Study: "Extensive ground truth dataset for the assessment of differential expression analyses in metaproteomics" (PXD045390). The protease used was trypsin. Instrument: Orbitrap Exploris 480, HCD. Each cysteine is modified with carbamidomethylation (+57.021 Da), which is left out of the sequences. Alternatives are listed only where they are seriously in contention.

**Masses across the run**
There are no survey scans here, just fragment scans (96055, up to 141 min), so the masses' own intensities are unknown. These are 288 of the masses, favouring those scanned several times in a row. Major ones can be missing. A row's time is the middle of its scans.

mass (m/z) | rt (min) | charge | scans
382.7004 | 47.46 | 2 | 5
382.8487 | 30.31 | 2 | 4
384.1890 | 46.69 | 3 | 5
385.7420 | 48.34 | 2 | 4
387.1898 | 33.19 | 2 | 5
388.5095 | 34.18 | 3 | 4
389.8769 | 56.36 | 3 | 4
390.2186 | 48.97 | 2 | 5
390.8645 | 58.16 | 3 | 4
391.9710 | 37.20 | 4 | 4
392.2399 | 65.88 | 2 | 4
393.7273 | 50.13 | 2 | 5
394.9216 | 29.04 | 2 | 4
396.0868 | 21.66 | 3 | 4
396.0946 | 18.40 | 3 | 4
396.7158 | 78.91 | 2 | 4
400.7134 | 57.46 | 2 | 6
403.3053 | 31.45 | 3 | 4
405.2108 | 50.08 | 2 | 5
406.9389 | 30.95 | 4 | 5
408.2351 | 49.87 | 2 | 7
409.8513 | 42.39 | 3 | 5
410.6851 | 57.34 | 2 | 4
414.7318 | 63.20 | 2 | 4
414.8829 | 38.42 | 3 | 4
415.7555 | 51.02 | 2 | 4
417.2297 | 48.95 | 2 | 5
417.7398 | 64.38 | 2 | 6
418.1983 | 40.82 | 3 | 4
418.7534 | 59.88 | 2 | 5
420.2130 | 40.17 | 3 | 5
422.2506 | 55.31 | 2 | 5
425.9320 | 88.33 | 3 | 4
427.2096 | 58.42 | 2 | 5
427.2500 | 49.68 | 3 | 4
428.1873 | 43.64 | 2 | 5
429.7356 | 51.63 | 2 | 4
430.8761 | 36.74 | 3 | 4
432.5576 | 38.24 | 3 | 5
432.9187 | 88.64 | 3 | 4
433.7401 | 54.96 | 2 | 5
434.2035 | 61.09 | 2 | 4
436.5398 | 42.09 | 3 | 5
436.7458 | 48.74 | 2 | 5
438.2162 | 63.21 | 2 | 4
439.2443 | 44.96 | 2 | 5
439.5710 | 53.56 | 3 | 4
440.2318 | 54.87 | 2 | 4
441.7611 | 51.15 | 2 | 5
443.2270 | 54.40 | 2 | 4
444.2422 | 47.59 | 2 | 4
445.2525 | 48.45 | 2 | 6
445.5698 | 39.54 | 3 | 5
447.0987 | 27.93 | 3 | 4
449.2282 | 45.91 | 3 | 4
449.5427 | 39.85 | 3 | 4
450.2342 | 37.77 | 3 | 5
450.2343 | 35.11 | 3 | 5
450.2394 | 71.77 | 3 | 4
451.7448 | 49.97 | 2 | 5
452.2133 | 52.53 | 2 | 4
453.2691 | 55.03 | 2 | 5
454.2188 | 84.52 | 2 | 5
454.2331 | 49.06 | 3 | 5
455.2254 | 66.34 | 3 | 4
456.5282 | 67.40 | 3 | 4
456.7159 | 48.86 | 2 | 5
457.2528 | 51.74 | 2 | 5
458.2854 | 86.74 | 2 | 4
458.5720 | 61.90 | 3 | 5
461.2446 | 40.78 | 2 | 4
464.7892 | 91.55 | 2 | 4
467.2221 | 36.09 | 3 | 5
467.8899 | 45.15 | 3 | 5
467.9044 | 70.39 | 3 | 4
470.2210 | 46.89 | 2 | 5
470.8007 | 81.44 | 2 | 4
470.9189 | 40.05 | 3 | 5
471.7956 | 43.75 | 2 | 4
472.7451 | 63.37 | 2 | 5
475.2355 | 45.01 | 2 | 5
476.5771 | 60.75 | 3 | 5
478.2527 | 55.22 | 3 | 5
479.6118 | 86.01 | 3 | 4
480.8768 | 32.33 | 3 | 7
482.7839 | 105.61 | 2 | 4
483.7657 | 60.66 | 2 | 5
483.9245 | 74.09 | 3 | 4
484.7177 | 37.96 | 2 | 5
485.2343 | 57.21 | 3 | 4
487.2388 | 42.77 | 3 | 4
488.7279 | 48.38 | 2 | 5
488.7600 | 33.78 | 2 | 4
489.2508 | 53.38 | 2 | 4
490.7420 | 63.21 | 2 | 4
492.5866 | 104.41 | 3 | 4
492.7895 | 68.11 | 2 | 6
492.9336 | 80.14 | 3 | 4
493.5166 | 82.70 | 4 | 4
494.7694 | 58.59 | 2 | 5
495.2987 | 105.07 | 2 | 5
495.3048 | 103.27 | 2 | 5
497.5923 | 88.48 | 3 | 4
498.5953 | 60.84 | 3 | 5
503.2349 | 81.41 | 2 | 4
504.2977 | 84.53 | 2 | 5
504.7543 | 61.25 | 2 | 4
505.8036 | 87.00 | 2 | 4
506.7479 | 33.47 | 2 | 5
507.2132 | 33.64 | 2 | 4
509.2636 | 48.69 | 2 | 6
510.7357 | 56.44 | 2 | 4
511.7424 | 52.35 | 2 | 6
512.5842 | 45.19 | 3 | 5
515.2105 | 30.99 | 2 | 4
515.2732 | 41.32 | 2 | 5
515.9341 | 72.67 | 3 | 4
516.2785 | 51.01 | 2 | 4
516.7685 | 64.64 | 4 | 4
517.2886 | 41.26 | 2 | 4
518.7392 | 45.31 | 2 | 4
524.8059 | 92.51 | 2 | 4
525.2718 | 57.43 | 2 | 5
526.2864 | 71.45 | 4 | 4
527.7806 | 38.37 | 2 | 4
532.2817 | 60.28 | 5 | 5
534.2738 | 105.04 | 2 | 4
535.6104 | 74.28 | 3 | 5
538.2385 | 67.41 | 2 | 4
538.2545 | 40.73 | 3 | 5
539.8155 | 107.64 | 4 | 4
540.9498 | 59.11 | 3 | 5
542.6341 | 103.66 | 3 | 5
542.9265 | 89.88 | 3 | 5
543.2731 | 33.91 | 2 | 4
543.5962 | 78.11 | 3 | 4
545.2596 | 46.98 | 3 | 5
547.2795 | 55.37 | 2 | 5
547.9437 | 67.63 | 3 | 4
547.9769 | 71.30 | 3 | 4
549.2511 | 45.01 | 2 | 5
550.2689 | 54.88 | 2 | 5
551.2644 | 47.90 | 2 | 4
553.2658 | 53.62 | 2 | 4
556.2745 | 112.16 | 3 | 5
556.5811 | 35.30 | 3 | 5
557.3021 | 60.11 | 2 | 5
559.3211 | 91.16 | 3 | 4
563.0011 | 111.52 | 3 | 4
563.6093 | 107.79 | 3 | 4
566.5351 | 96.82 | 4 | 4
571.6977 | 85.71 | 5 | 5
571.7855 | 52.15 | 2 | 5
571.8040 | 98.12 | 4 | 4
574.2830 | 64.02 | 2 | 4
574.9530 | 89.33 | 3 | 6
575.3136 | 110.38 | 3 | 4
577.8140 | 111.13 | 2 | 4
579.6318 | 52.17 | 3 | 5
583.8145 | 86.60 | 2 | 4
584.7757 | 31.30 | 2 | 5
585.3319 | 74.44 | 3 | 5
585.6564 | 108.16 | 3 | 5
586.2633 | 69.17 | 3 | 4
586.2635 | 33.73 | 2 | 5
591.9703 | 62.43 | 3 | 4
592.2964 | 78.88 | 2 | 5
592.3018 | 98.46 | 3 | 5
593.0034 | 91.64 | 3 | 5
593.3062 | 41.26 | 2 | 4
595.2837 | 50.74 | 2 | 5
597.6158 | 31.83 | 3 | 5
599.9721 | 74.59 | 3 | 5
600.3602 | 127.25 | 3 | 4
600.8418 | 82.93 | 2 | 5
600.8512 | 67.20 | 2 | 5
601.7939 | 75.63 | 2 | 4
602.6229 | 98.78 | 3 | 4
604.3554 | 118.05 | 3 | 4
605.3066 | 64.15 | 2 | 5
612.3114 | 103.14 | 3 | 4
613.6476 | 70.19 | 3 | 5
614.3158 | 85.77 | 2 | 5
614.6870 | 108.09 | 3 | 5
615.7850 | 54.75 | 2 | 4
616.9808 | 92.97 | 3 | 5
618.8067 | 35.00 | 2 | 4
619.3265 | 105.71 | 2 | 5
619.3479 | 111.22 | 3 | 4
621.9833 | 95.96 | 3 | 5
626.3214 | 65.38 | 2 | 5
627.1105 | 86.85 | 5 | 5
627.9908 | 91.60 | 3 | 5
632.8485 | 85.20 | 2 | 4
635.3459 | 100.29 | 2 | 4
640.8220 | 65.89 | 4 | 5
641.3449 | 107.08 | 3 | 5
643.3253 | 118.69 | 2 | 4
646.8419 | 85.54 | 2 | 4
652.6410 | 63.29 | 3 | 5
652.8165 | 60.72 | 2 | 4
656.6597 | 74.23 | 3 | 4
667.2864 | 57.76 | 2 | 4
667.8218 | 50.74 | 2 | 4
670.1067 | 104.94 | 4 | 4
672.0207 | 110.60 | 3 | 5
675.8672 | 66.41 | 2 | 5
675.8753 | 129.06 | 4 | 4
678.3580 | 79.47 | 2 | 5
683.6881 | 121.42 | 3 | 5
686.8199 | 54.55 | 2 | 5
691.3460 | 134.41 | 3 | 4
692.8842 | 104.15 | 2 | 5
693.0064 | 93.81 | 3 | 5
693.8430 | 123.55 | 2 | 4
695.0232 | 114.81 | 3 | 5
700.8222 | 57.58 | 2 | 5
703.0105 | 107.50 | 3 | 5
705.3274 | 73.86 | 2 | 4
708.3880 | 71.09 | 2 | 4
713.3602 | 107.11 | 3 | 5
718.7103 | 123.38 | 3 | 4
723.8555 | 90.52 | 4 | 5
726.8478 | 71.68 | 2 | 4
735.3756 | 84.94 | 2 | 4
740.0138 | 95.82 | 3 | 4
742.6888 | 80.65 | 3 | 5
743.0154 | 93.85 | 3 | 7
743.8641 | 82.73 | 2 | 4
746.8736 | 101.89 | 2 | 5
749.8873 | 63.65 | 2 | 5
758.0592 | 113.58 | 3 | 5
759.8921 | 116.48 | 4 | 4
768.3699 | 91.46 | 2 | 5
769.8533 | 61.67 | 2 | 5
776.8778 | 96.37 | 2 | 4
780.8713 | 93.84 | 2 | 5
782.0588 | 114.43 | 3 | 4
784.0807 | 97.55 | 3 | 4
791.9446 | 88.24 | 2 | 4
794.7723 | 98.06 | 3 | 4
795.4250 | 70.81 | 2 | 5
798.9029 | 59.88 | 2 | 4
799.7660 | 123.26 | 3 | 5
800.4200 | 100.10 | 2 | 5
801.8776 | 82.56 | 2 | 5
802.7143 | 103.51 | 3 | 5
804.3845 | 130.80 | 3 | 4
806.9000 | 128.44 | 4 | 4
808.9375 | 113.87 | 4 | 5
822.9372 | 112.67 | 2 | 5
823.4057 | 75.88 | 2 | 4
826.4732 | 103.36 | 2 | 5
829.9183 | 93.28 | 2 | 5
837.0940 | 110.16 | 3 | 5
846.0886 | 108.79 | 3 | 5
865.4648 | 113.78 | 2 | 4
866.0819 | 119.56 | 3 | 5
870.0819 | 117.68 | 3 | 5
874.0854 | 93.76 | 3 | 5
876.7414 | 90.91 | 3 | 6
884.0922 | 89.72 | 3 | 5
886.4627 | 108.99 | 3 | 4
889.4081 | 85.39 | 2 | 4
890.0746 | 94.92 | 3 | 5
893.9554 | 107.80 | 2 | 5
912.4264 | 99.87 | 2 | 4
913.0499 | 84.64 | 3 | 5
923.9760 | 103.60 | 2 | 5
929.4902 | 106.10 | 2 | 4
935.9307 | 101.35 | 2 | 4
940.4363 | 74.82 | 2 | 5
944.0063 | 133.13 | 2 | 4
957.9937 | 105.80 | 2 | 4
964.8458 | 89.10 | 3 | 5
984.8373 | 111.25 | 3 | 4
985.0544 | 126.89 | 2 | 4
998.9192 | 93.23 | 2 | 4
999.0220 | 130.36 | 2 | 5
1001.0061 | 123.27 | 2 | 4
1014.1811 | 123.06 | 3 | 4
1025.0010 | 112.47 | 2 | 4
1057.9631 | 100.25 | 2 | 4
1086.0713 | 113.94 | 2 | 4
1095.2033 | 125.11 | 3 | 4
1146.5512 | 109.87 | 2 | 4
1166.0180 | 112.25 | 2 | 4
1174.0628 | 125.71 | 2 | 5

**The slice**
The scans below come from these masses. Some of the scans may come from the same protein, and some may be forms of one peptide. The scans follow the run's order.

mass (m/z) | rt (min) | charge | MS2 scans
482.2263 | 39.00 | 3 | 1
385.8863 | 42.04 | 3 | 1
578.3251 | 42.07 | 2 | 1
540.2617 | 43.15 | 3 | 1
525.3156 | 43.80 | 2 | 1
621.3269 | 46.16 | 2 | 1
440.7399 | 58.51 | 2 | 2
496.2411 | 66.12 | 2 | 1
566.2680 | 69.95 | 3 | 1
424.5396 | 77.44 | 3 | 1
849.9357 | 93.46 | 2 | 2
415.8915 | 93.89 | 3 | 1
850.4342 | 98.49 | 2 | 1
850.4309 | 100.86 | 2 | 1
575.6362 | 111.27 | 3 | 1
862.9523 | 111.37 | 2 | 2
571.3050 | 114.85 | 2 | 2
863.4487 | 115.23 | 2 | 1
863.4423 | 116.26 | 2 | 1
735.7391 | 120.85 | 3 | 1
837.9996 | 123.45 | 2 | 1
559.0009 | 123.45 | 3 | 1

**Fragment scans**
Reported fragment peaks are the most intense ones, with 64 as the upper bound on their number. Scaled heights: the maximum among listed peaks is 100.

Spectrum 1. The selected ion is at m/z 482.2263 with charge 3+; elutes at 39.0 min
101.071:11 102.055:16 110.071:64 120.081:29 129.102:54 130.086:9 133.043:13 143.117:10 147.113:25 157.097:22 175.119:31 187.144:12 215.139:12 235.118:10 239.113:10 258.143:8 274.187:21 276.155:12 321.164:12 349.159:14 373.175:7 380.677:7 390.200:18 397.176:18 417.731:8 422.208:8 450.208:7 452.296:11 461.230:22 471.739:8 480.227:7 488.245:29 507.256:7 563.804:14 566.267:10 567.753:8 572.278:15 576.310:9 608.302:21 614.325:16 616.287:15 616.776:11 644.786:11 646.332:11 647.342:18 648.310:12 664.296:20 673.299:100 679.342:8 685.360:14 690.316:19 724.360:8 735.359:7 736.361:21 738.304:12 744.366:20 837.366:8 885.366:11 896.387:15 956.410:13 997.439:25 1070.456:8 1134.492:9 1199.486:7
Explained peaks: {"147.113": "y1", "276.155": "y2", "390.200": "y3", "461.230": "y4", "608.302": "y5", "679.342": "y6", "736.361": "y7", "896.387": "y8", "997.439": "y9", "1134.492": "y10", "567.753": "y10^2+", "644.786": "y12^2+", "673.299": "y13^2+", "157.097": "b2", "837.366": "b9", "130.086": "y1-NH3", "258.143": "y2-H2O", "373.175": "y3-NH3", "664.296": "y13-H2O^2+", "129.102": "a2", "235.118": "internal-PH", "239.113": "internal-HT", "349.159": "internal-GGPH", "102.055": "immonium E", "110.071": "immonium H", "120.081": "immonium F", "133.043": "immonium C(cam)"}
Candidate: VGGPHTCGAFANEK
Est. probability: 99%
Source protein: Beta-xylosidase (xynB, Q1MAY1, Rhizobium johnstonii)
Likely co-fragmented peptide: RQASEIIADSAKR, charge 3, m/z 482.27; its peaks: y1 175.119, b5 572.278, y5 576.310, y6 647.342, b6 685.360

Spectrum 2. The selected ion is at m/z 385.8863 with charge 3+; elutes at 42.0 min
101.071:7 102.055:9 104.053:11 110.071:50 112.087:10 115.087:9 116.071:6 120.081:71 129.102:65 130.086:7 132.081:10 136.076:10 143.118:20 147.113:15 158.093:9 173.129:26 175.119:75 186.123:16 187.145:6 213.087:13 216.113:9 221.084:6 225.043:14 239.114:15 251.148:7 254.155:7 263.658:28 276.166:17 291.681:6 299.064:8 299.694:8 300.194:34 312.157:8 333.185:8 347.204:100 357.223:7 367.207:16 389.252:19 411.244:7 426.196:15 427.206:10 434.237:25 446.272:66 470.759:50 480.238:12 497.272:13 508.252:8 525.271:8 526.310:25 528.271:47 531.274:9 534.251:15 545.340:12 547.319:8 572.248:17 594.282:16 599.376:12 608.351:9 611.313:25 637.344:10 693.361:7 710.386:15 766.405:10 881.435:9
Explained peaks: {"175.119": "y1", "276.166": "y2", "347.204": "y3", "446.272": "y4", "545.340": "y5", "186.123": "b2", "497.272": "b5", "611.313": "b6", "710.386": "b7", "158.093": "y1-NH3", "594.282": "b6-NH3", "693.361": "b7-NH3", "312.157": "internal-PDV", "426.196": "internal-PDVN", "112.087": "immonium R-NH3"}
Candidate: GKPDVNVVATR
Est. probability: 99%
Source protein: Beta-xylosidase (xynB, Q1MAY1, Rhizobium johnstonii)

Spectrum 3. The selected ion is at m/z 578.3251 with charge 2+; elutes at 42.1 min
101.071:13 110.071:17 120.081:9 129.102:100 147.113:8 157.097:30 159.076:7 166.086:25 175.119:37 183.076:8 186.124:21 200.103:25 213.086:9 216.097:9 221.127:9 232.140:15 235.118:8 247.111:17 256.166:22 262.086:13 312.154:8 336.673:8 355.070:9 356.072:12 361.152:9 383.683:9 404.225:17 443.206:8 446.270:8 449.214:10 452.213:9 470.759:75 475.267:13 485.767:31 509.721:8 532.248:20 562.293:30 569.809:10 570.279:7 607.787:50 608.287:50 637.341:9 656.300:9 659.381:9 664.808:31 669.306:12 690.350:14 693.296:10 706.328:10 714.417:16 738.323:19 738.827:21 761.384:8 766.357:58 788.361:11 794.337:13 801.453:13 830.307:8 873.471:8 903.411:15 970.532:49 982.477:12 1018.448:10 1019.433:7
The same neutral mass as scan 2, in a different charge state and at about the same time. Recurring here: scan 2's b2, y1 and y4.
Explained peaks: {"175.119": "y1", "446.270": "y4", "659.381": "y6", "873.471": "y8", "970.532": "y9", "485.767": "y9^2+", "186.124": "b2", "569.809": "p-NH3^2+"}
Candidate: GKPDVNVVATR
Est. probability: 90%
Source protein: Beta-xylosidase (xynB, Q1MAY1, Rhizobium johnstonii)
Likely co-fragmented peptide: GVVM(ox)NPVDHPHGGGEGR, charge 3, m/z 577.61; its peaks: b2 157.097, y2 232.140, b3 256.166, y6 532.248, y7 669.306, y8 766.357, y9 903.411, y10 1018.448

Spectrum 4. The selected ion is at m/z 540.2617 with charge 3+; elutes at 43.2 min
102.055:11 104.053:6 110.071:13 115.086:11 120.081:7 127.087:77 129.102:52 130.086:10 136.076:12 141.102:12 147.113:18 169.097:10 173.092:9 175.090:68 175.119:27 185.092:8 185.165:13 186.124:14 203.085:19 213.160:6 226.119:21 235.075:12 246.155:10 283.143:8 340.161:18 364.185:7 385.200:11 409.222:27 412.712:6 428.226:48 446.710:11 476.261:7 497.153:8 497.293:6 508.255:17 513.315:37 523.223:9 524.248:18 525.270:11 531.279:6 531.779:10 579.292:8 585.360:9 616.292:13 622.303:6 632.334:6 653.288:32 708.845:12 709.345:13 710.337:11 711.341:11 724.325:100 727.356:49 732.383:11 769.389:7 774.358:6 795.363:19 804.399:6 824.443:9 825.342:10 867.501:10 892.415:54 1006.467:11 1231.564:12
Explained peaks: {"175.119": "y1", "246.155": "y2", "409.222": "y3", "524.248": "y4", "653.288": "y5", "724.325": "y6", "795.363": "y7", "892.415": "y8", "446.710": "y8^2+", "1006.467": "y9", "1231.564": "y11", "616.292": "y11^2+", "708.845": "y13^2+", "774.358": "y14^2+", "203.085": "b2", "727.356": "b7", "364.185": "b7^2+", "412.712": "b8^2+", "709.345": "b7-H2O", "710.337": "b7-NH3", "175.090": "a2", "141.102": "internal-PA-CO", "169.097": "internal-PA", "186.124": "internal-GK", "226.119": "internal-PQ", "340.161": "internal-PQN", "579.292": "internal-PQNPAA", "102.055": "immonium E", "104.053": "immonium M", "136.076": "immonium Y"}
Candidate: AMGKPQNPAAEDYAR
Est. probability: 99%
Source protein: Beta-xylosidase (xynB, Q1MAY1, Rhizobium johnstonii)

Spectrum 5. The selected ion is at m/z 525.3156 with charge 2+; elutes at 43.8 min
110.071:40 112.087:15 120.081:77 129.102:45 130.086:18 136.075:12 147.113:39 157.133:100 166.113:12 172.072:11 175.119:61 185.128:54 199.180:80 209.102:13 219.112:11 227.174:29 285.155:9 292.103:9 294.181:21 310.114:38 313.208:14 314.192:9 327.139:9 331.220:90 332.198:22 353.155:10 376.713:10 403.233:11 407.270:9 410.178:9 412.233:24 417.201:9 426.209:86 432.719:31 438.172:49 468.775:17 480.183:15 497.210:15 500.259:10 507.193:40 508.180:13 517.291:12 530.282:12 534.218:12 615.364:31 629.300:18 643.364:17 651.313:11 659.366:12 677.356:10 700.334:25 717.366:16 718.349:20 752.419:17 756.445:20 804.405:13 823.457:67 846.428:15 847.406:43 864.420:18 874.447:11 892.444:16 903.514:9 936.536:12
Explained peaks: {"147.113": "y1", "294.181": "y2", "407.270": "y3", "615.364": "y5", "752.419": "y6", "376.713": "y6^2+", "823.457": "y7", "412.233": "y7^2+", "936.536": "y8", "468.775": "y8^2+", "227.174": "b2", "643.364": "b6", "756.445": "b7", "903.514": "b8", "129.102": "y1-H2O", "130.086": "y1-NH3", "199.180": "a2", "417.201": "internal-AHHA", "110.071": "immonium H", "120.081": "immonium F"}
Candidate: IIAHHALFK
Est. probability: 99%
Source protein: Bacterial luciferase family protein (RL3561, Q1MDC8, Rhizobium johnstonii)
Likely co-fragmented peptide: AIFAEADRR, charge 2, m/z 524.78; its peaks: y1 175.119, b2 185.128, y2 331.220, b3 332.198, b4 403.233, y6 717.366, b8 874.447

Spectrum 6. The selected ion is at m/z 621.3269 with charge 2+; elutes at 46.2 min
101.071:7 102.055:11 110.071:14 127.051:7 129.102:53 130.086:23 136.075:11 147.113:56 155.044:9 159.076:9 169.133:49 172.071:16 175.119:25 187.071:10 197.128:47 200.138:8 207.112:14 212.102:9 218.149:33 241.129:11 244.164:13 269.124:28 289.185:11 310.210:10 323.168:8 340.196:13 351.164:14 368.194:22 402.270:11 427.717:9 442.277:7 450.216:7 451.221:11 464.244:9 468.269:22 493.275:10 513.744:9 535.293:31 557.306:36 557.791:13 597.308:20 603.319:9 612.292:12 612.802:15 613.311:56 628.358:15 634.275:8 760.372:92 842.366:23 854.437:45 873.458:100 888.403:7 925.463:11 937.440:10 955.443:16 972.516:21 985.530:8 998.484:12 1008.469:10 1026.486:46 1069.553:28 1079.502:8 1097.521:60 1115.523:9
Explained peaks: {"175.119": "y1", "468.269": "y4", "597.308": "y5", "760.372": "y6", "873.458": "y7", "972.516": "y8", "535.293": "y9^2+", "172.071": "b2", "269.124": "b3", "368.194": "b4", "155.044": "b2-NH3", "351.164": "b4-NH3", "464.244": "b5-NH3", "241.129": "a3", "340.196": "a4", "310.210": "internal-PVI", "102.055": "immonium E", "110.071": "immonium H", "136.075": "immonium Y"}
Candidate: GNPVIYEGHVR at M+1
Est. probability: 99%
Source protein: Beta-xylosidase (xynB, Q1MAY1, Rhizobium johnstonii)

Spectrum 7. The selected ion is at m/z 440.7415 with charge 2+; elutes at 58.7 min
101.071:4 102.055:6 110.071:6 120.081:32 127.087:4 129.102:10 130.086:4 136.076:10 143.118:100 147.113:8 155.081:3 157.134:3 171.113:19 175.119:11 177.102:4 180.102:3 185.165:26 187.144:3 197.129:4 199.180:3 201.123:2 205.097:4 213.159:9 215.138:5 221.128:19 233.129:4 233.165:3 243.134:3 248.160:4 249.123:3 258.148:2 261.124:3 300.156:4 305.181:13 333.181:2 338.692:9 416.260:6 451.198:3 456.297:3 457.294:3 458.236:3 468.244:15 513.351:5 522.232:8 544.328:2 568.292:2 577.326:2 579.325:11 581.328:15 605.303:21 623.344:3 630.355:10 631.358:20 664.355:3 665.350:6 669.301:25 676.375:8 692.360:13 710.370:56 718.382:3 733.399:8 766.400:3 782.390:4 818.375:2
Explained peaks: {"147.113": "y1", "248.160": "y2", "305.181": "y3", "468.244": "y4", "581.328": "y5", "710.370": "y6", "171.113": "b2", "300.156": "b3", "129.102": "y1-H2O", "130.086": "y1-NH3", "692.360": "y6-H2O", "143.118": "a2", "215.138": "internal-IE-CO", "243.134": "internal-IE", "102.055": "immonium E", "136.076": "immonium Y"}
Candidate: GIELYGTK
Est. probability: 98%
Source protein: Bacterial luciferase family protein (RL3561, Q1MDC8, Rhizobium johnstonii)

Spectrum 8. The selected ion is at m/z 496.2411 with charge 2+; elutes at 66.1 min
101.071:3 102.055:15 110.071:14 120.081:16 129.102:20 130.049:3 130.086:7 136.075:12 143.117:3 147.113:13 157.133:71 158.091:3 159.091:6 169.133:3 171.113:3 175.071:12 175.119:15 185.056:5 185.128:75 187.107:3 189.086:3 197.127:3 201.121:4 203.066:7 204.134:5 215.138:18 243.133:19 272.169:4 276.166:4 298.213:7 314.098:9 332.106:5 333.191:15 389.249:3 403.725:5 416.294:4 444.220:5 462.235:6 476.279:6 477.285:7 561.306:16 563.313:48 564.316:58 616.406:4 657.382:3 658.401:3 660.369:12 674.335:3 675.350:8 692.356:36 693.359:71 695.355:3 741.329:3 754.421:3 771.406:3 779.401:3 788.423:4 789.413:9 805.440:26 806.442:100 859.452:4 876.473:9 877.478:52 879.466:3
Explained peaks: {"147.113": "y1", "333.191": "y2", "462.235": "y3", "561.306": "y4", "660.369": "y5", "789.413": "y6", "203.066": "b2", "332.106": "b3", "129.102": "y1-H2O", "130.086": "y1-NH3", "444.220": "y3-H2O", "771.406": "y6-H2O", "185.056": "b2-H2O", "314.098": "b3-H2O", "175.071": "a2", "102.055": "immonium E", "159.091": "immonium W"}
Candidate: DSEVVEWK
Est. probability: 90%
Source protein: Bacterial luciferase family protein (RL3561, Q1MDC8, Rhizobium johnstonii)
Likely co-fragmented peptide: LALESSLTR, charge 2, m/z 495.29; its peaks: y1 175.119, b2 185.128, y2 276.166, b3 298.213, y3 389.249, y4 476.279, y5 563.313, y6 692.356, y7 805.440, y8 876.473

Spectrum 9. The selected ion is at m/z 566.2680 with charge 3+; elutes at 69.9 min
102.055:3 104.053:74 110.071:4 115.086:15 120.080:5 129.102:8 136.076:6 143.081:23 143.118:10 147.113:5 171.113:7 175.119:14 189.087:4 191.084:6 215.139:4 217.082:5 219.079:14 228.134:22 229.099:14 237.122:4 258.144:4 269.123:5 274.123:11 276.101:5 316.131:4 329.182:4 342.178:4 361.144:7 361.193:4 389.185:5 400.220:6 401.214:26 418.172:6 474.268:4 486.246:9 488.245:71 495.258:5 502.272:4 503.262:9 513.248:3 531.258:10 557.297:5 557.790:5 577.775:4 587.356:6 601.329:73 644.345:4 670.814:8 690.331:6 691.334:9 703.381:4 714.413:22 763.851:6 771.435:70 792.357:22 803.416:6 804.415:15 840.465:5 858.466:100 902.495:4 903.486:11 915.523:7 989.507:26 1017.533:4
Explained peaks: {"175.119": "y1", "577.775": "y9^2+", "670.814": "y10^2+", "763.851": "y12^2+", "792.357": "y13^2+", "171.113": "b2", "228.134": "b3", "143.118": "a2", "102.055": "immonium E", "136.076": "immonium Y"}
Candidate: LGGEWLESESDYRR
Est. probability: 85%
Source protein: Beta-xylosidase (xynB, Q1MAY1, Rhizobium johnstonii)
Likely co-fragmented peptide: AAMSGLLSPER, charge 2, m/z 566.30; its peaks: b2 143.081, b3 274.123, y3 401.214, b5 418.172, y4 488.245, b6 531.258, y5 601.329, b7 644.345, y6 714.413, y7 771.435, y8 858.466, y9 989.507

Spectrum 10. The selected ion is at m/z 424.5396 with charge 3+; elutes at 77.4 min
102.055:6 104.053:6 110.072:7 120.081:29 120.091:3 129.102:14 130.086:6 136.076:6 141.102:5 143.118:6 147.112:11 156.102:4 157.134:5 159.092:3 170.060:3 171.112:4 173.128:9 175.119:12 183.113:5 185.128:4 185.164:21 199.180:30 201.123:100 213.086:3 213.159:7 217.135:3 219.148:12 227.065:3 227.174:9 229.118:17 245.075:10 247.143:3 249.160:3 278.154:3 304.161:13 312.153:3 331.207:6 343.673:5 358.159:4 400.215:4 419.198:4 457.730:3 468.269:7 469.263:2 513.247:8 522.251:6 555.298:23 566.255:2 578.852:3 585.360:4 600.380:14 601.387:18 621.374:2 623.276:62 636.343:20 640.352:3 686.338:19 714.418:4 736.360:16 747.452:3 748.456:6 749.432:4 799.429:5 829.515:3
Explained peaks: {"175.119": "y1", "331.207": "y3", "468.269": "y4", "555.298": "y5", "278.154": "y5^2+", "686.338": "y6", "343.673": "y6^2+", "799.429": "y7", "400.215": "y7^2+", "457.730": "y8^2+", "522.251": "y9^2+", "229.118": "b2", "358.159": "b3", "513.247": "y9-H2O^2+", "201.123": "a2", "102.055": "immonium E", "104.053": "immonium M", "110.072": "immonium H"}
Candidate: DIEDIMSHGVR
Est. probability: 99%
Source protein: Beta-xylosidase (xynB, Q1MAY1, Rhizobium johnstonii)

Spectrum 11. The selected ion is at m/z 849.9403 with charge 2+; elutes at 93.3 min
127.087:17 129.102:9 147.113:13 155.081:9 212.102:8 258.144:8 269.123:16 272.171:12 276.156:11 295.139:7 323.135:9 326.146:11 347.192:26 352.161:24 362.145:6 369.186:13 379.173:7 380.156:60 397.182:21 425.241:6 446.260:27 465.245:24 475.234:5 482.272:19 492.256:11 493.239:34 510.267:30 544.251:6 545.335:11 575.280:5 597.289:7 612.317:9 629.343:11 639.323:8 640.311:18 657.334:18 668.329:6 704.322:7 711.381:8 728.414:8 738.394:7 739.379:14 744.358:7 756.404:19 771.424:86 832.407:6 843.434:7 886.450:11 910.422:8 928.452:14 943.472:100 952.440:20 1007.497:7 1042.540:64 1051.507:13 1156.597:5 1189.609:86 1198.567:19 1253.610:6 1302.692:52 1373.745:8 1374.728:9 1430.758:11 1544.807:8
Explained peaks: {"147.113": "y1", "276.156": "y2", "347.192": "y3", "446.260": "y4", "771.424": "y7", "886.450": "y8", "943.472": "y9", "1042.540": "y10", "1189.609": "y11", "1302.692": "y12", "1430.758": "y14", "1544.807": "y15", "155.081": "b2", "269.123": "b3", "326.146": "b4", "397.182": "b5", "510.267": "b6", "657.334": "b7", "756.404": "b8", "928.452": "b10", "1253.610": "b13", "129.102": "y1-H2O", "258.144": "y2-H2O", "379.173": "b5-H2O", "380.156": "b5-NH3", "492.256": "b6-H2O", "493.239": "b6-NH3", "639.323": "b7-H2O", "640.311": "b7-NH3", "738.394": "b8-H2O", "739.379": "b8-NH3", "1007.497": "b11-H2O", "127.087": "a2", "369.186": "a5", "482.272": "a6", "629.343": "a7", "212.102": "internal-PN", "425.241": "internal-PEVV"}
Candidate: GPNGALFVGDPEVVAEK
Est. probability: 99%
Source protein: Bacterial luciferase family protein (RL3561, Q1MDC8, Rhizobium johnstonii)

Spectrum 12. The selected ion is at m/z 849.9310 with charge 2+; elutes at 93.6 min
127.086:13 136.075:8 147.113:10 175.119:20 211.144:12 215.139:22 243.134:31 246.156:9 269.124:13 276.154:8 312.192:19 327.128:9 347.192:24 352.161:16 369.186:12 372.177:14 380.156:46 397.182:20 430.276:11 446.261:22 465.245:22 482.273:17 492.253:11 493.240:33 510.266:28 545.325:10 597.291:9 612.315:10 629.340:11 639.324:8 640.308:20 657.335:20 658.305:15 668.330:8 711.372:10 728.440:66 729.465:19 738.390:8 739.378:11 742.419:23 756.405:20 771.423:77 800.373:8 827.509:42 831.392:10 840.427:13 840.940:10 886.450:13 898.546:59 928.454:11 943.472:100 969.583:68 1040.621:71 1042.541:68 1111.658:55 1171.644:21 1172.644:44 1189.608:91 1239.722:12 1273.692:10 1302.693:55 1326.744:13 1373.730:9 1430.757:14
Same precursor as scan 11 and at about the same time. Shared peaks include scan 11's y4, y7, y8, y9, y10, y11, y12 and y14.
Explained peaks: {"147.113": "y1", "276.154": "y2", "347.192": "y3", "446.261": "y4", "545.325": "y5", "771.423": "y7", "886.450": "y8", "943.472": "y9", "1042.541": "y10", "1189.608": "y11", "1302.693": "y12", "1373.730": "y13", "1430.757": "y14", "269.124": "b3", "397.182": "b5", "510.266": "b6", "657.335": "b7", "756.405": "b8", "928.454": "b10", "380.156": "b5-NH3", "492.253": "b6-H2O", "493.240": "b6-NH3", "639.324": "b7-H2O", "640.308": "b7-NH3", "738.390": "b8-H2O", "739.378": "b8-NH3", "127.086": "a2", "369.186": "a5", "482.273": "a6", "629.340": "a7", "840.940": "p-H2O^2+"}
Candidate: GPNGALFVGDPEVVAEK
Est. probability: 90%
Source protein: Bacterial luciferase family protein (RL3561, Q1MDC8, Rhizobium johnstonii)

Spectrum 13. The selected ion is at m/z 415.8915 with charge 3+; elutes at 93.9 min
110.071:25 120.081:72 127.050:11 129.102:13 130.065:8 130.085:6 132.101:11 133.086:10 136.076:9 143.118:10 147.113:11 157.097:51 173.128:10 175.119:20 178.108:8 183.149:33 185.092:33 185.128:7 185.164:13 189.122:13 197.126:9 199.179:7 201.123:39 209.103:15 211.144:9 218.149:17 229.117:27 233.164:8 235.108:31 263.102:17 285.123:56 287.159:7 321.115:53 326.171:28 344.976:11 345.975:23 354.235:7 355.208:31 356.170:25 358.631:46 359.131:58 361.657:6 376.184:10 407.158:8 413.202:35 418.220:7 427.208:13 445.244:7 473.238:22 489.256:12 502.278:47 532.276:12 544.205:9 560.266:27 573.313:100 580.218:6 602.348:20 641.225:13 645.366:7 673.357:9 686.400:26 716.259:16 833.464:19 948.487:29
Explained peaks: {"147.113": "y1", "218.149": "y2", "355.208": "y3", "178.108": "y3^2+", "502.278": "y4", "573.313": "y5", "287.159": "y5^2+", "686.400": "y6", "833.464": "y7", "948.487": "y8", "185.092": "b2", "413.202": "b4", "560.266": "b5", "673.357": "b6", "129.102": "y1-H2O", "130.085": "y1-NH3", "201.123": "y2-NH3", "157.097": "a2", "532.276": "a5", "183.149": "internal-PI-CO", "185.128": "internal-LA", "209.103": "internal-HA", "211.144": "internal-PI", "229.117": "internal-ID", "235.108": "internal-DF-CO", "263.102": "internal-DF", "326.171": "internal-PID", "356.170": "internal-AFH", "376.184": "internal-IDF", "427.208": "internal-AFHA", "473.238": "internal-PIDF", "110.071": "immonium H", "120.081": "immonium F"}
Candidate: SPIDFLAFHAK
Est. probability: 99%
Source protein: Beta-xylosidase (xynB, Q1MAY1, Rhizobium johnstonii)

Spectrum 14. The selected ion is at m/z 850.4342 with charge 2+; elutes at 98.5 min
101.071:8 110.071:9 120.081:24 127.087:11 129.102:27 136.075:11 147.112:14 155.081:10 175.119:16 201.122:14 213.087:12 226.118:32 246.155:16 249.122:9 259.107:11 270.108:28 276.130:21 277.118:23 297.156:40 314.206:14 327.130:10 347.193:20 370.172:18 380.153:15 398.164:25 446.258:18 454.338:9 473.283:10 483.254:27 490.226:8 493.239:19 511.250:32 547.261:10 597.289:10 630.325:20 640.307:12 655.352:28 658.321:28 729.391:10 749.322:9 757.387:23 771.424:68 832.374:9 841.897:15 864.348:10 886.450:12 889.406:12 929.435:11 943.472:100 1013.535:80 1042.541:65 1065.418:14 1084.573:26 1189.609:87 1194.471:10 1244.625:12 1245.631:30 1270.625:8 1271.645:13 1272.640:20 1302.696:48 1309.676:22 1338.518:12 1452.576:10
Compared with scan 11, the neutral mass is about 0.99 Da heavier. Shared peaks include scan 11's y3, y4, y7, y8, y9, y10, y11 and y12. Moved by the same mass: scan 11's b3 to 270.108, b4 to 327.130, b5 to 398.164, b6 to 511.250, b7 to 658.321.
Explained peaks: {"147.112": "y1", "347.193": "y3", "446.258": "y4", "771.424": "y7", "886.450": "y8", "943.472": "y9", "1042.541": "y10", "1189.609": "y11", "1302.696": "y12", "155.081": "b2", "270.108": "b3", "327.130": "b4", "398.164": "b5", "511.250": "b6", "658.321": "b7", "757.387": "b8", "929.435": "b10", "129.102": "y1-H2O", "380.153": "b5-H2O", "493.239": "b6-H2O", "640.307": "b7-H2O", "127.087": "a2", "370.172": "a5", "483.254": "a6", "630.325": "a7", "729.391": "a8", "213.087": "internal-PN(deam)", "120.081": "immonium F"}
Candidate: GPN(deam)GALFVGDPEVVAEK
Est. probability: 99%
Source protein: Bacterial luciferase family protein (RL3561, Q1MDC8, Rhizobium johnstonii)

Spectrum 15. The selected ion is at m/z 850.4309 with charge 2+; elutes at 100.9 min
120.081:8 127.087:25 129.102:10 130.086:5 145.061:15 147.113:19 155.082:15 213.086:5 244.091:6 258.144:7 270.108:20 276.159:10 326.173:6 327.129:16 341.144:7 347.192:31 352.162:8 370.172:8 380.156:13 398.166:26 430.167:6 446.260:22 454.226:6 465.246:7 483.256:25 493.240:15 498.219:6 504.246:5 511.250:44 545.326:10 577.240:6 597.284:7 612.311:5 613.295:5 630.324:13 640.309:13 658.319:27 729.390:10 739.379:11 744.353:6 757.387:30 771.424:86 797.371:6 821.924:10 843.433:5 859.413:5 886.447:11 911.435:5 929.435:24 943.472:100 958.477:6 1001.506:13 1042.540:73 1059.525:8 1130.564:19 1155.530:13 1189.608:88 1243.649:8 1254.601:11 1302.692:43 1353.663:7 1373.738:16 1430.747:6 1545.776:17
The same precursor as scan 14, but 2 min later. Recurring here: that scan's y3, y4, y7, y8, y9, y10, y11 and y12.
Explained peaks: {"147.113": "y1", "276.159": "y2", "347.192": "y3", "446.260": "y4", "545.326": "y5", "771.424": "y7", "886.447": "y8", "943.472": "y9", "1042.540": "y10", "1189.608": "y11", "1302.692": "y12", "1373.738": "y13", "1430.747": "y14", "1545.776": "y15", "821.924": "y16^2+", "155.082": "b2", "270.108": "b3", "327.129": "b4", "398.166": "b5", "511.250": "b6", "658.319": "b7", "757.387": "b8", "929.435": "b10", "1155.530": "b12", "1254.601": "b13", "1353.663": "b14", "129.102": "y1-H2O", "130.086": "y1-NH3", "258.144": "y2-H2O", "380.156": "b5-H2O", "493.240": "b6-H2O", "640.309": "b7-H2O", "739.379": "b8-H2O", "127.087": "a2", "370.172": "a5", "483.256": "a6", "630.324": "a7", "729.390": "a8", "213.086": "internal-PN(deam)", "244.091": "internal-N(deam)GA", "326.173": "internal-PEV", "341.144": "internal-PN(deam)GA", "454.226": "internal-PN(deam)GAL", "120.081": "immonium F"}
Candidate: GPN(deam)GALFVGDPEVVAEK
Est. probability: 99%
Source protein: Bacterial luciferase family protein (RL3561, Q1MDC8, Rhizobium johnstonii)

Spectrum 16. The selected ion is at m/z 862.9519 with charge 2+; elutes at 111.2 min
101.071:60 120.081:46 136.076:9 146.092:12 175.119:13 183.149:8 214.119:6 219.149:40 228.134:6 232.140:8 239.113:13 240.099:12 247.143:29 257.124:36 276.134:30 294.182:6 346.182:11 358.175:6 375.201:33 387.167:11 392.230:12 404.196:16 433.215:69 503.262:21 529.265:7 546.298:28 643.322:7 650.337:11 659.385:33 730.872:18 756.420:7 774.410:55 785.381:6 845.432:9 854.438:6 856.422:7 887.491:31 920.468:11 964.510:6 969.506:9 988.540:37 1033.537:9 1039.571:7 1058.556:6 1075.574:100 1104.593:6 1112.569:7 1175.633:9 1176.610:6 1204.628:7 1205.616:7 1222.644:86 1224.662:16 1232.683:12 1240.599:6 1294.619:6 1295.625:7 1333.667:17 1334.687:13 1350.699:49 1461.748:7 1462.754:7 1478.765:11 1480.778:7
Explained peaks: {"175.119": "y1", "232.140": "y2", "346.182": "y3", "433.215": "y4", "546.298": "y5", "659.385": "y6", "774.410": "y7", "887.491": "y8", "988.540": "y9", "1075.574": "y10", "1222.644": "y11", "1350.699": "y12", "1478.765": "y13", "247.143": "b2", "375.201": "b3", "503.262": "b4", "650.337": "b5", "529.265": "y5-NH3", "1058.556": "y10-NH3", "1204.628": "y11-H2O", "1205.616": "y11-NH3", "1333.667": "y12-NH3", "1461.748": "y13-NH3", "730.872": "y13-H2O^2+", "358.175": "b3-NH3", "219.149": "a2", "854.438": "p-NH3^2+", "257.124": "internal-QQ", "276.134": "internal-FQ", "404.196": "internal-FQQ", "101.071": "immonium Q", "120.081": "immonium F", "1462.754": "y13-NH3 iso1"}
Candidate: VFQQFSTLDLISNGR
Est. probability: 50%
Lower-ranked matches: VFQQFSTLDLLSNGR - 50%
Source protein: Bacterial luciferase family protein (RL3561, Q1MDC8, Rhizobium johnstonii)

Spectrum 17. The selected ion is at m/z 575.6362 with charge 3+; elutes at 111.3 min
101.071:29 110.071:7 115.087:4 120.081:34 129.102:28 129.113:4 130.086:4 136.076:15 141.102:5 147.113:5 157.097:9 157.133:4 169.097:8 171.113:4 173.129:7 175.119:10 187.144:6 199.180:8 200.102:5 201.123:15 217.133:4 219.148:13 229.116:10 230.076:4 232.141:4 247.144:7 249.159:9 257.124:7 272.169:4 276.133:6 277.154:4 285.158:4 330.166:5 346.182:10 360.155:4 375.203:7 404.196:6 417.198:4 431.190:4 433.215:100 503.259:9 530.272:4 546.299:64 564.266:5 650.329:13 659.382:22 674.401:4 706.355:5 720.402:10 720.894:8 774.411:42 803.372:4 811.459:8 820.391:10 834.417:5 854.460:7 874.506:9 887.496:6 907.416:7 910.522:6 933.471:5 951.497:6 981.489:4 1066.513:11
Explained peaks: {"175.119": "y1", "232.141": "y2", "346.182": "y3", "433.215": "y4", "546.299": "y5", "659.382": "y6", "774.411": "y7", "887.496": "y8", "247.144": "b2", "375.203": "b3", "503.259": "b4", "650.329": "b5", "951.497": "b8", "1066.513": "b9", "820.391": "b7-H2O", "219.148": "a2", "173.129": "internal-IS-CO", "201.123": "internal-IS", "229.116": "internal-LD", "257.124": "internal-QQ", "276.133": "internal-FQ", "330.166": "internal-TLD", "404.196": "internal-FQQ", "417.198": "internal-STLD", "101.071": "immonium Q", "120.081": "immonium F", "129.113": "immonium R"}
Candidate: VFQQFSTLDLISNGR
Est. probability: 50%
Lower-ranked matches: VFQQFSTLDLLSNGR - 50%
Source protein: Bacterial luciferase family protein (RL3561, Q1MDC8, Rhizobium johnstonii)
Likely co-fragmented peptide: GVQPFDAVVHFAAIPR, charge 3, m/z 575.31; its peaks: b2 157.097, b3 285.158, y6 674.401, y7 811.459, y8 910.522

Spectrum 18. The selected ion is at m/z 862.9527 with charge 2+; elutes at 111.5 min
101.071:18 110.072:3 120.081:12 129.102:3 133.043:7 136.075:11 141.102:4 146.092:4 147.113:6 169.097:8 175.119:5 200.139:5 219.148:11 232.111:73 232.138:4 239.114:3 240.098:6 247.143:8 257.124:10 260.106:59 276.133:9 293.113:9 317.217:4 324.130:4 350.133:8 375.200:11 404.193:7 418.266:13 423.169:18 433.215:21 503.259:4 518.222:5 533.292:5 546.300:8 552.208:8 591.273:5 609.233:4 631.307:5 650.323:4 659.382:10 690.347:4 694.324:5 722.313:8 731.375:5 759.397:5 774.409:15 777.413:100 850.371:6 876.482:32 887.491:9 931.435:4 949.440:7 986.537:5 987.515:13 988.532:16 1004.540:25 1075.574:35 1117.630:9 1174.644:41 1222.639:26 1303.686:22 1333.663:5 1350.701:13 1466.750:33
Explained peaks: {"175.119": "y1", "232.138": "y2", "433.215": "y4", "546.300": "y5", "659.382": "y6", "774.409": "y7", "887.491": "y8", "988.532": "y9", "1075.574": "y10", "1222.639": "y11", "1350.701": "y12", "247.143": "b2", "375.200": "b3", "503.259": "b4", "650.323": "b5", "1333.663": "y12-NH3", "731.375": "y13-NH3^2+", "219.148": "a2", "404.193": "internal-FQQ", "101.071": "immonium Q", "120.081": "immonium F"}
Candidate: VFQQFSTLDLISNGR
Est. probability: 50%
Lower-ranked matches: VFQQFSTLDLLSNGR - 50%
Source protein: Bacterial luciferase family protein (RL3561, Q1MDC8, Rhizobium johnstonii)

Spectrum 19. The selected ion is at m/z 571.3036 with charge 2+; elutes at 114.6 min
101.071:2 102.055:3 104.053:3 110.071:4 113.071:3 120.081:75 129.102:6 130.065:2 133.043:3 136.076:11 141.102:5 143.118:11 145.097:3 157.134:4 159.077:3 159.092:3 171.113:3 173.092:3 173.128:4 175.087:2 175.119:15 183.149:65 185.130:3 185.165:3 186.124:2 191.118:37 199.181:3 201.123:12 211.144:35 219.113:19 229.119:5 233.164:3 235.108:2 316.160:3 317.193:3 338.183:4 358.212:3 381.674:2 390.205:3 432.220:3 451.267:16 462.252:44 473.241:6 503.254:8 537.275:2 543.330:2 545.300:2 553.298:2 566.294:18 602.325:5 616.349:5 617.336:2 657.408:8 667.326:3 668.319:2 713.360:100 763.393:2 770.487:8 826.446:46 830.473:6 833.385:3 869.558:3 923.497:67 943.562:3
Explained peaks: {"175.119": "y1", "338.183": "y2", "451.267": "y3", "566.294": "y4", "713.360": "y5", "826.446": "y6", "923.497": "y7", "462.252": "y7^2+", "219.113": "b2", "191.118": "a2", "183.149": "internal-PL-CO", "201.123": "internal-DL-CO", "211.144": "internal-PL", "229.119": "internal-DL", "358.212": "internal-PLF", "473.241": "internal-PLFD", "120.081": "immonium F", "136.076": "immonium Y"}
Candidate: FAPLFDLYR
Est. probability: 99%
Source protein: Bacterial luciferase family protein (RL3561, Q1MDC8, Rhizobium johnstonii)

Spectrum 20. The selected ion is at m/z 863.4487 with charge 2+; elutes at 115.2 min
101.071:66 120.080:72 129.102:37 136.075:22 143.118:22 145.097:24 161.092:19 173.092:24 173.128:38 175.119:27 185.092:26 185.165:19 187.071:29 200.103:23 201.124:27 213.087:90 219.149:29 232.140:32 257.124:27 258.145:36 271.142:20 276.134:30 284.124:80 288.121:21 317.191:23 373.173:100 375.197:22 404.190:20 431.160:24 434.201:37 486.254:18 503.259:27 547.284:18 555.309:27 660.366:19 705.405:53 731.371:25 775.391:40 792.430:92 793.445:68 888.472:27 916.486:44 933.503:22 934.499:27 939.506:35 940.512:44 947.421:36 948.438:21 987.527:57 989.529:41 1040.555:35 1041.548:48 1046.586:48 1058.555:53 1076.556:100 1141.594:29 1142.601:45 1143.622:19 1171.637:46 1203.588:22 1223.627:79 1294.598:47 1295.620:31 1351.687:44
Explained peaks: {"175.119": "y1", "232.140": "y2", "434.201": "y4", "547.284": "y5", "660.366": "y6", "775.391": "y7", "888.472": "y8", "989.529": "y9", "1076.556": "y10", "1223.627": "y11", "1351.687": "y12", "375.197": "b3", "503.259": "b4", "486.254": "y9-H2O^2+", "1058.555": "y10-H2O", "731.371": "y13-H2O^2+", "219.149": "a2", "373.173": "internal-ISDG", "404.190": "internal-FQQ", "101.071": "immonium Q", "120.080": "immonium F"}
Candidate: VFQQFSTLDLISDGR
Est. probability: 99%
Source protein: Bacterial luciferase family protein (RL3561, Q1MDC8, Rhizobium johnstonii) (or a close relative)
Likely co-fragmented peptide: ADDAGTAAHFDADSVTTFSGAFLAAR, charge 3, m/z 862.40; its peaks: b2 187.071, y3 317.191, y7 705.405, y9 939.506, y10 1040.555, y11 1141.594

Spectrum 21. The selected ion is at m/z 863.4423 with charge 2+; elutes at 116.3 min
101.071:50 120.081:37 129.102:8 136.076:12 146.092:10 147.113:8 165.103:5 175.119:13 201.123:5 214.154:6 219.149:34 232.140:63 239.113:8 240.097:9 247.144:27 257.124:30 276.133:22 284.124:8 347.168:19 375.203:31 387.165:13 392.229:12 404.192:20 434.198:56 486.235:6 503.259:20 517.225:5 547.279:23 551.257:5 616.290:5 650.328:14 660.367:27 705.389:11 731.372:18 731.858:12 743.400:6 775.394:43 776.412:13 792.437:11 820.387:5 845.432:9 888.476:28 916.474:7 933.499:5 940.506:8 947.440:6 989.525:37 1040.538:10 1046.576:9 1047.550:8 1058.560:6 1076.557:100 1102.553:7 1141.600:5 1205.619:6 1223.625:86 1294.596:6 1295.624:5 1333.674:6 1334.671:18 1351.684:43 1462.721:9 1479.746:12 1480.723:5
Same precursor as scan 20. The peaks in common include scan 20's y5, y6, y7, y8, y9, y10, y11 and y12.
Explained peaks: {"175.119": "y1", "232.140": "y2", "347.168": "y3", "434.198": "y4", "547.279": "y5", "660.367": "y6", "775.394": "y7", "888.476": "y8", "989.525": "y9", "1076.557": "y10", "1223.625": "y11", "1351.684": "y12", "1479.746": "y13", "247.144": "b2", "375.203": "b3", "503.259": "b4", "650.328": "b5", "1205.619": "y11-H2O", "1333.674": "y12-H2O", "1462.721": "y13-NH3", "731.372": "y13-H2O^2+", "731.858": "y13-NH3^2+", "486.235": "b4-NH3", "219.149": "a2", "201.123": "internal-IS", "257.124": "internal-QQ", "276.133": "internal-FQ", "404.192": "internal-FQQ", "551.257": "internal-FQQF", "101.071": "immonium Q", "120.081": "immonium F"}
Candidate: VFQQFSTLDLISDGR
Est. probability: 99%
Source protein: Bacterial luciferase family protein (RL3561, Q1MDC8, Rhizobium johnstonii) (or a close relative)

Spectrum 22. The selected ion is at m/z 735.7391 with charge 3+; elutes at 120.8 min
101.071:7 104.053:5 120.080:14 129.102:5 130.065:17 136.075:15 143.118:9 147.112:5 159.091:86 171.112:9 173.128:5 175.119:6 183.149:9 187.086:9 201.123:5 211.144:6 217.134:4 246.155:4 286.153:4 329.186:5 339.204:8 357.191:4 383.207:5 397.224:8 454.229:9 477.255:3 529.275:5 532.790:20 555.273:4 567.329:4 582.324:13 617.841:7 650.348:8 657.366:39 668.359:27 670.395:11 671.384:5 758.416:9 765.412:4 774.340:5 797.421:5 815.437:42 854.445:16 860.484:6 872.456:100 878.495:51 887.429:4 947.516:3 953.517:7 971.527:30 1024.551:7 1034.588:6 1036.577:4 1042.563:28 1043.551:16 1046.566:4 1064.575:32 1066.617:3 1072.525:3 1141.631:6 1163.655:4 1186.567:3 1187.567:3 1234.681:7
Explained peaks: {"175.119": "y1", "246.155": "y2", "657.366": "y6", "329.186": "y6^2+", "758.416": "y7", "815.437": "y8", "872.456": "y9", "971.527": "y10", "1042.563": "y11", "1141.631": "y12", "211.144": "b2", "339.204": "b3", "454.229": "b4", "555.273": "b5", "668.359": "b6", "765.412": "b7", "878.495": "b8", "1064.575": "b9", "1163.655": "b10", "1234.681": "b11", "797.421": "y8-H2O", "854.445": "y9-H2O", "953.517": "y10-H2O", "477.255": "y10-H2O^2+", "1024.551": "y11-H2O", "650.348": "b6-H2O", "860.484": "b8-H2O", "1046.566": "b9-H2O", "183.149": "a2", "1036.577": "a9", "143.118": "internal-VA-CO", "171.112": "internal-VA", "286.153": "internal-WV", "357.191": "internal-WVA", "397.224": "internal-PLW", "567.329": "internal-PLWVA", "101.071": "immonium Q", "159.091": "immonium W"}
Candidate: PLQDTLPLWVAVGGTPQSVAR
Est. probability: 99%
Source protein: Bacterial luciferase family protein (RL3561, Q1MDC8, Rhizobium johnstonii)

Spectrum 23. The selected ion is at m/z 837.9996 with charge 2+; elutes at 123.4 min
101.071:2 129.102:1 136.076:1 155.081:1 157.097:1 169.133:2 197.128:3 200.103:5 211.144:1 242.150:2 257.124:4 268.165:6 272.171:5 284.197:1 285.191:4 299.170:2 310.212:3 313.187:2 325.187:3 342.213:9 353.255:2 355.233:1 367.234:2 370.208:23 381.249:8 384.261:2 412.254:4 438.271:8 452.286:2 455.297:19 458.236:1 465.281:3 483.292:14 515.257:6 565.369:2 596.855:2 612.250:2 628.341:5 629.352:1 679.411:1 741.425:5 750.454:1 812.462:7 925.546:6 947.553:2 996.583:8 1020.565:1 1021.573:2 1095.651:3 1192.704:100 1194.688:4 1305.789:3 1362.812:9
Explained peaks: {"272.171": "y2", "458.236": "y4", "515.257": "y5", "628.341": "y6", "741.425": "y7", "812.462": "y8", "925.546": "y9", "996.583": "y10", "1095.651": "y11", "1192.704": "y12", "596.855": "y12^2+", "1305.789": "y13", "1362.812": "y14", "200.103": "b3", "313.187": "b4", "370.208": "b5", "483.292": "b6", "679.411": "b8", "750.454": "b9", "465.281": "b6-H2O", "101.071": "a2", "285.191": "a4", "342.213": "a5", "455.297": "a6", "169.133": "internal-PV-CO", "197.128": "internal-PV", "211.144": "internal-LP", "242.150": "internal-GAL", "268.165": "internal-GLP", "284.197": "internal-LGL", "299.170": "internal-GALG", "310.212": "internal-LPV", "355.233": "internal-ALGL", "367.234": "internal-GLPV", "381.249": "internal-LGLP", "452.286": "internal-PVALA", "565.369": "internal-PVALAI"}
Candidate: AGALGLPVALAIIGGEPR
Est. probability: 99%
Source protein: Bacterial luciferase family protein (RL3561, Q1MDC8, Rhizobium johnstonii)

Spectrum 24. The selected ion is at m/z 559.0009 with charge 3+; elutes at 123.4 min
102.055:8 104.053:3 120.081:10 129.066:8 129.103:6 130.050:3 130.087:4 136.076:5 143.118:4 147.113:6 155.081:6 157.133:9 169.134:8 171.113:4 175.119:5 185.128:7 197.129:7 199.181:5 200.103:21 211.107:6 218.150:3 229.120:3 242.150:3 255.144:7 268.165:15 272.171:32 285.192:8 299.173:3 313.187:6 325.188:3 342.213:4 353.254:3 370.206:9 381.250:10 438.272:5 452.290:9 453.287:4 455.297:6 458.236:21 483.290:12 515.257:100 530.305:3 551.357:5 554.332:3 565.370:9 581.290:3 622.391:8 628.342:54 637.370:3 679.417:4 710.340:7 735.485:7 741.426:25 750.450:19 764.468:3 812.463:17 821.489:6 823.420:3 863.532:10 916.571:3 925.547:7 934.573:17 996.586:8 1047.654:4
The same neutral mass as scan 23, in a different charge state and at about the same time. The peaks in common include that scan's y2, y4, y5, y6, y7, y8, y9 and y10.
Explained peaks: {"175.119": "y1", "272.171": "y2", "458.236": "y4", "515.257": "y5", "628.342": "y6", "741.426": "y7", "812.463": "y8", "925.547": "y9", "996.586": "y10", "129.066": "b2", "200.103": "b3", "313.187": "b4", "370.206": "b5", "483.290": "b6", "679.417": "b8", "750.450": "b9", "863.532": "b10", "934.573": "b11", "1047.654": "b12", "255.144": "y2-NH3", "285.192": "a4", "342.213": "a5", "455.297": "a6", "143.118": "internal-LG-CO", "157.133": "internal-AL-CO", "169.134": "internal-PV-CO", "171.113": "internal-LG", "185.128": "internal-AL", "197.129": "internal-PV", "242.150": "internal-GAL", "268.165": "internal-GLP", "299.173": "internal-GALG", "381.250": "internal-LGLP", "452.290": "internal-PVALA", "565.370": "internal-PVALAI", "102.055": "immonium E"}
Candidate: AGALGLPVALAIIGGEPR
Est. probability: 99%
Source protein: Bacterial luciferase family protein (RL3561, Q1MDC8, Rhizobium johnstonii)

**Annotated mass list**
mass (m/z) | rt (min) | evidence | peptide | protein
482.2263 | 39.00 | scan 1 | VGGPHTCGAFANEK | xynB
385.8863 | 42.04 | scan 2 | GKPDVNVVATR | xynB
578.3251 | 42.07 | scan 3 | GKPDVNVVATR | xynB
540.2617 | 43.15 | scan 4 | AMGKPQNPAAEDYAR | xynB
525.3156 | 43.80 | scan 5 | IIAHHALFK | Bacterial luciferase family protein (Q1MDC8)
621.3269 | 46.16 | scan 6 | GNPVIYEGHVR at M+1 | xynB
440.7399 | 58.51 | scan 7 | GIELYGTK | Bacterial luciferase family protein (Q1MDC8)
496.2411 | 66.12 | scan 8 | DSEVVEWK | Bacterial luciferase family protein (Q1MDC8)
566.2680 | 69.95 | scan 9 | LGGEWLESESDYRR | xynB
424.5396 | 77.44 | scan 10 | DIEDIMSHGVR | xynB
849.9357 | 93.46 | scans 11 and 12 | GPNGALFVGDPEVVAEK | Bacterial luciferase family protein (Q1MDC8)
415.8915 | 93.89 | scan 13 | SPIDFLAFHAK | xynB
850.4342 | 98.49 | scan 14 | GPN(deam)GALFVGDPEVVAEK | Bacterial luciferase family protein (Q1MDC8)
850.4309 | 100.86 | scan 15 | GPN(deam)GALFVGDPEVVAEK | Bacterial luciferase family protein (Q1MDC8)
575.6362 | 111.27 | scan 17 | VFQQFSTLDLISNGR (I or L uncertain) | Bacterial luciferase family protein (Q1MDC8)
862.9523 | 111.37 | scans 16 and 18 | VFQQFSTLDLISNGR (I or L uncertain) | Bacterial luciferase family protein (Q1MDC8)
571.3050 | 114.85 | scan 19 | FAPLFDLYR | Bacterial luciferase family protein (Q1MDC8)
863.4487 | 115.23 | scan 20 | VFQQFSTLDLISDGR | Bacterial luciferase family protein (Q1MDC8) (or a close relative)
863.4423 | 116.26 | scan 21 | VFQQFSTLDLISDGR | Bacterial luciferase family protein (Q1MDC8) (or a close relative)
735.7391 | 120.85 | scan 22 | PLQDTLPLWVAVGGTPQSVAR | Bacterial luciferase family protein (Q1MDC8)
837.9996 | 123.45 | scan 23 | AGALGLPVALAIIGGEPR | Bacterial luciferase family protein (Q1MDC8)
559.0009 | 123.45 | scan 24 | AGALGLPVALAIIGGEPR | Bacterial luciferase family protein (Q1MDC8)

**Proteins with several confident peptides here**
- Scans 1, 2, 3, 4, 6, 9, 10 and 13: 7 peptides of Beta-xylosidase (xynB, Q1MAY1, Rhizobium johnstonii). These scans cover residues 217-230, 247-268, 388-423 and 479-493 of its 534 residues.
- Scans 5, 7, 8, 11, 12, 14, 15, 16, 17, 18, 19, 20, 21, 22, 23 and 24: 9 peptides of Bacterial luciferase family protein (RL3561, Q1MDC8, Rhizobium johnstonii). These scans cover residues 94-108, 148-155, 171-209, 211-219, 283-308 and 329-336 of its 356 residues. 1 of the peptides could also come from a close relative.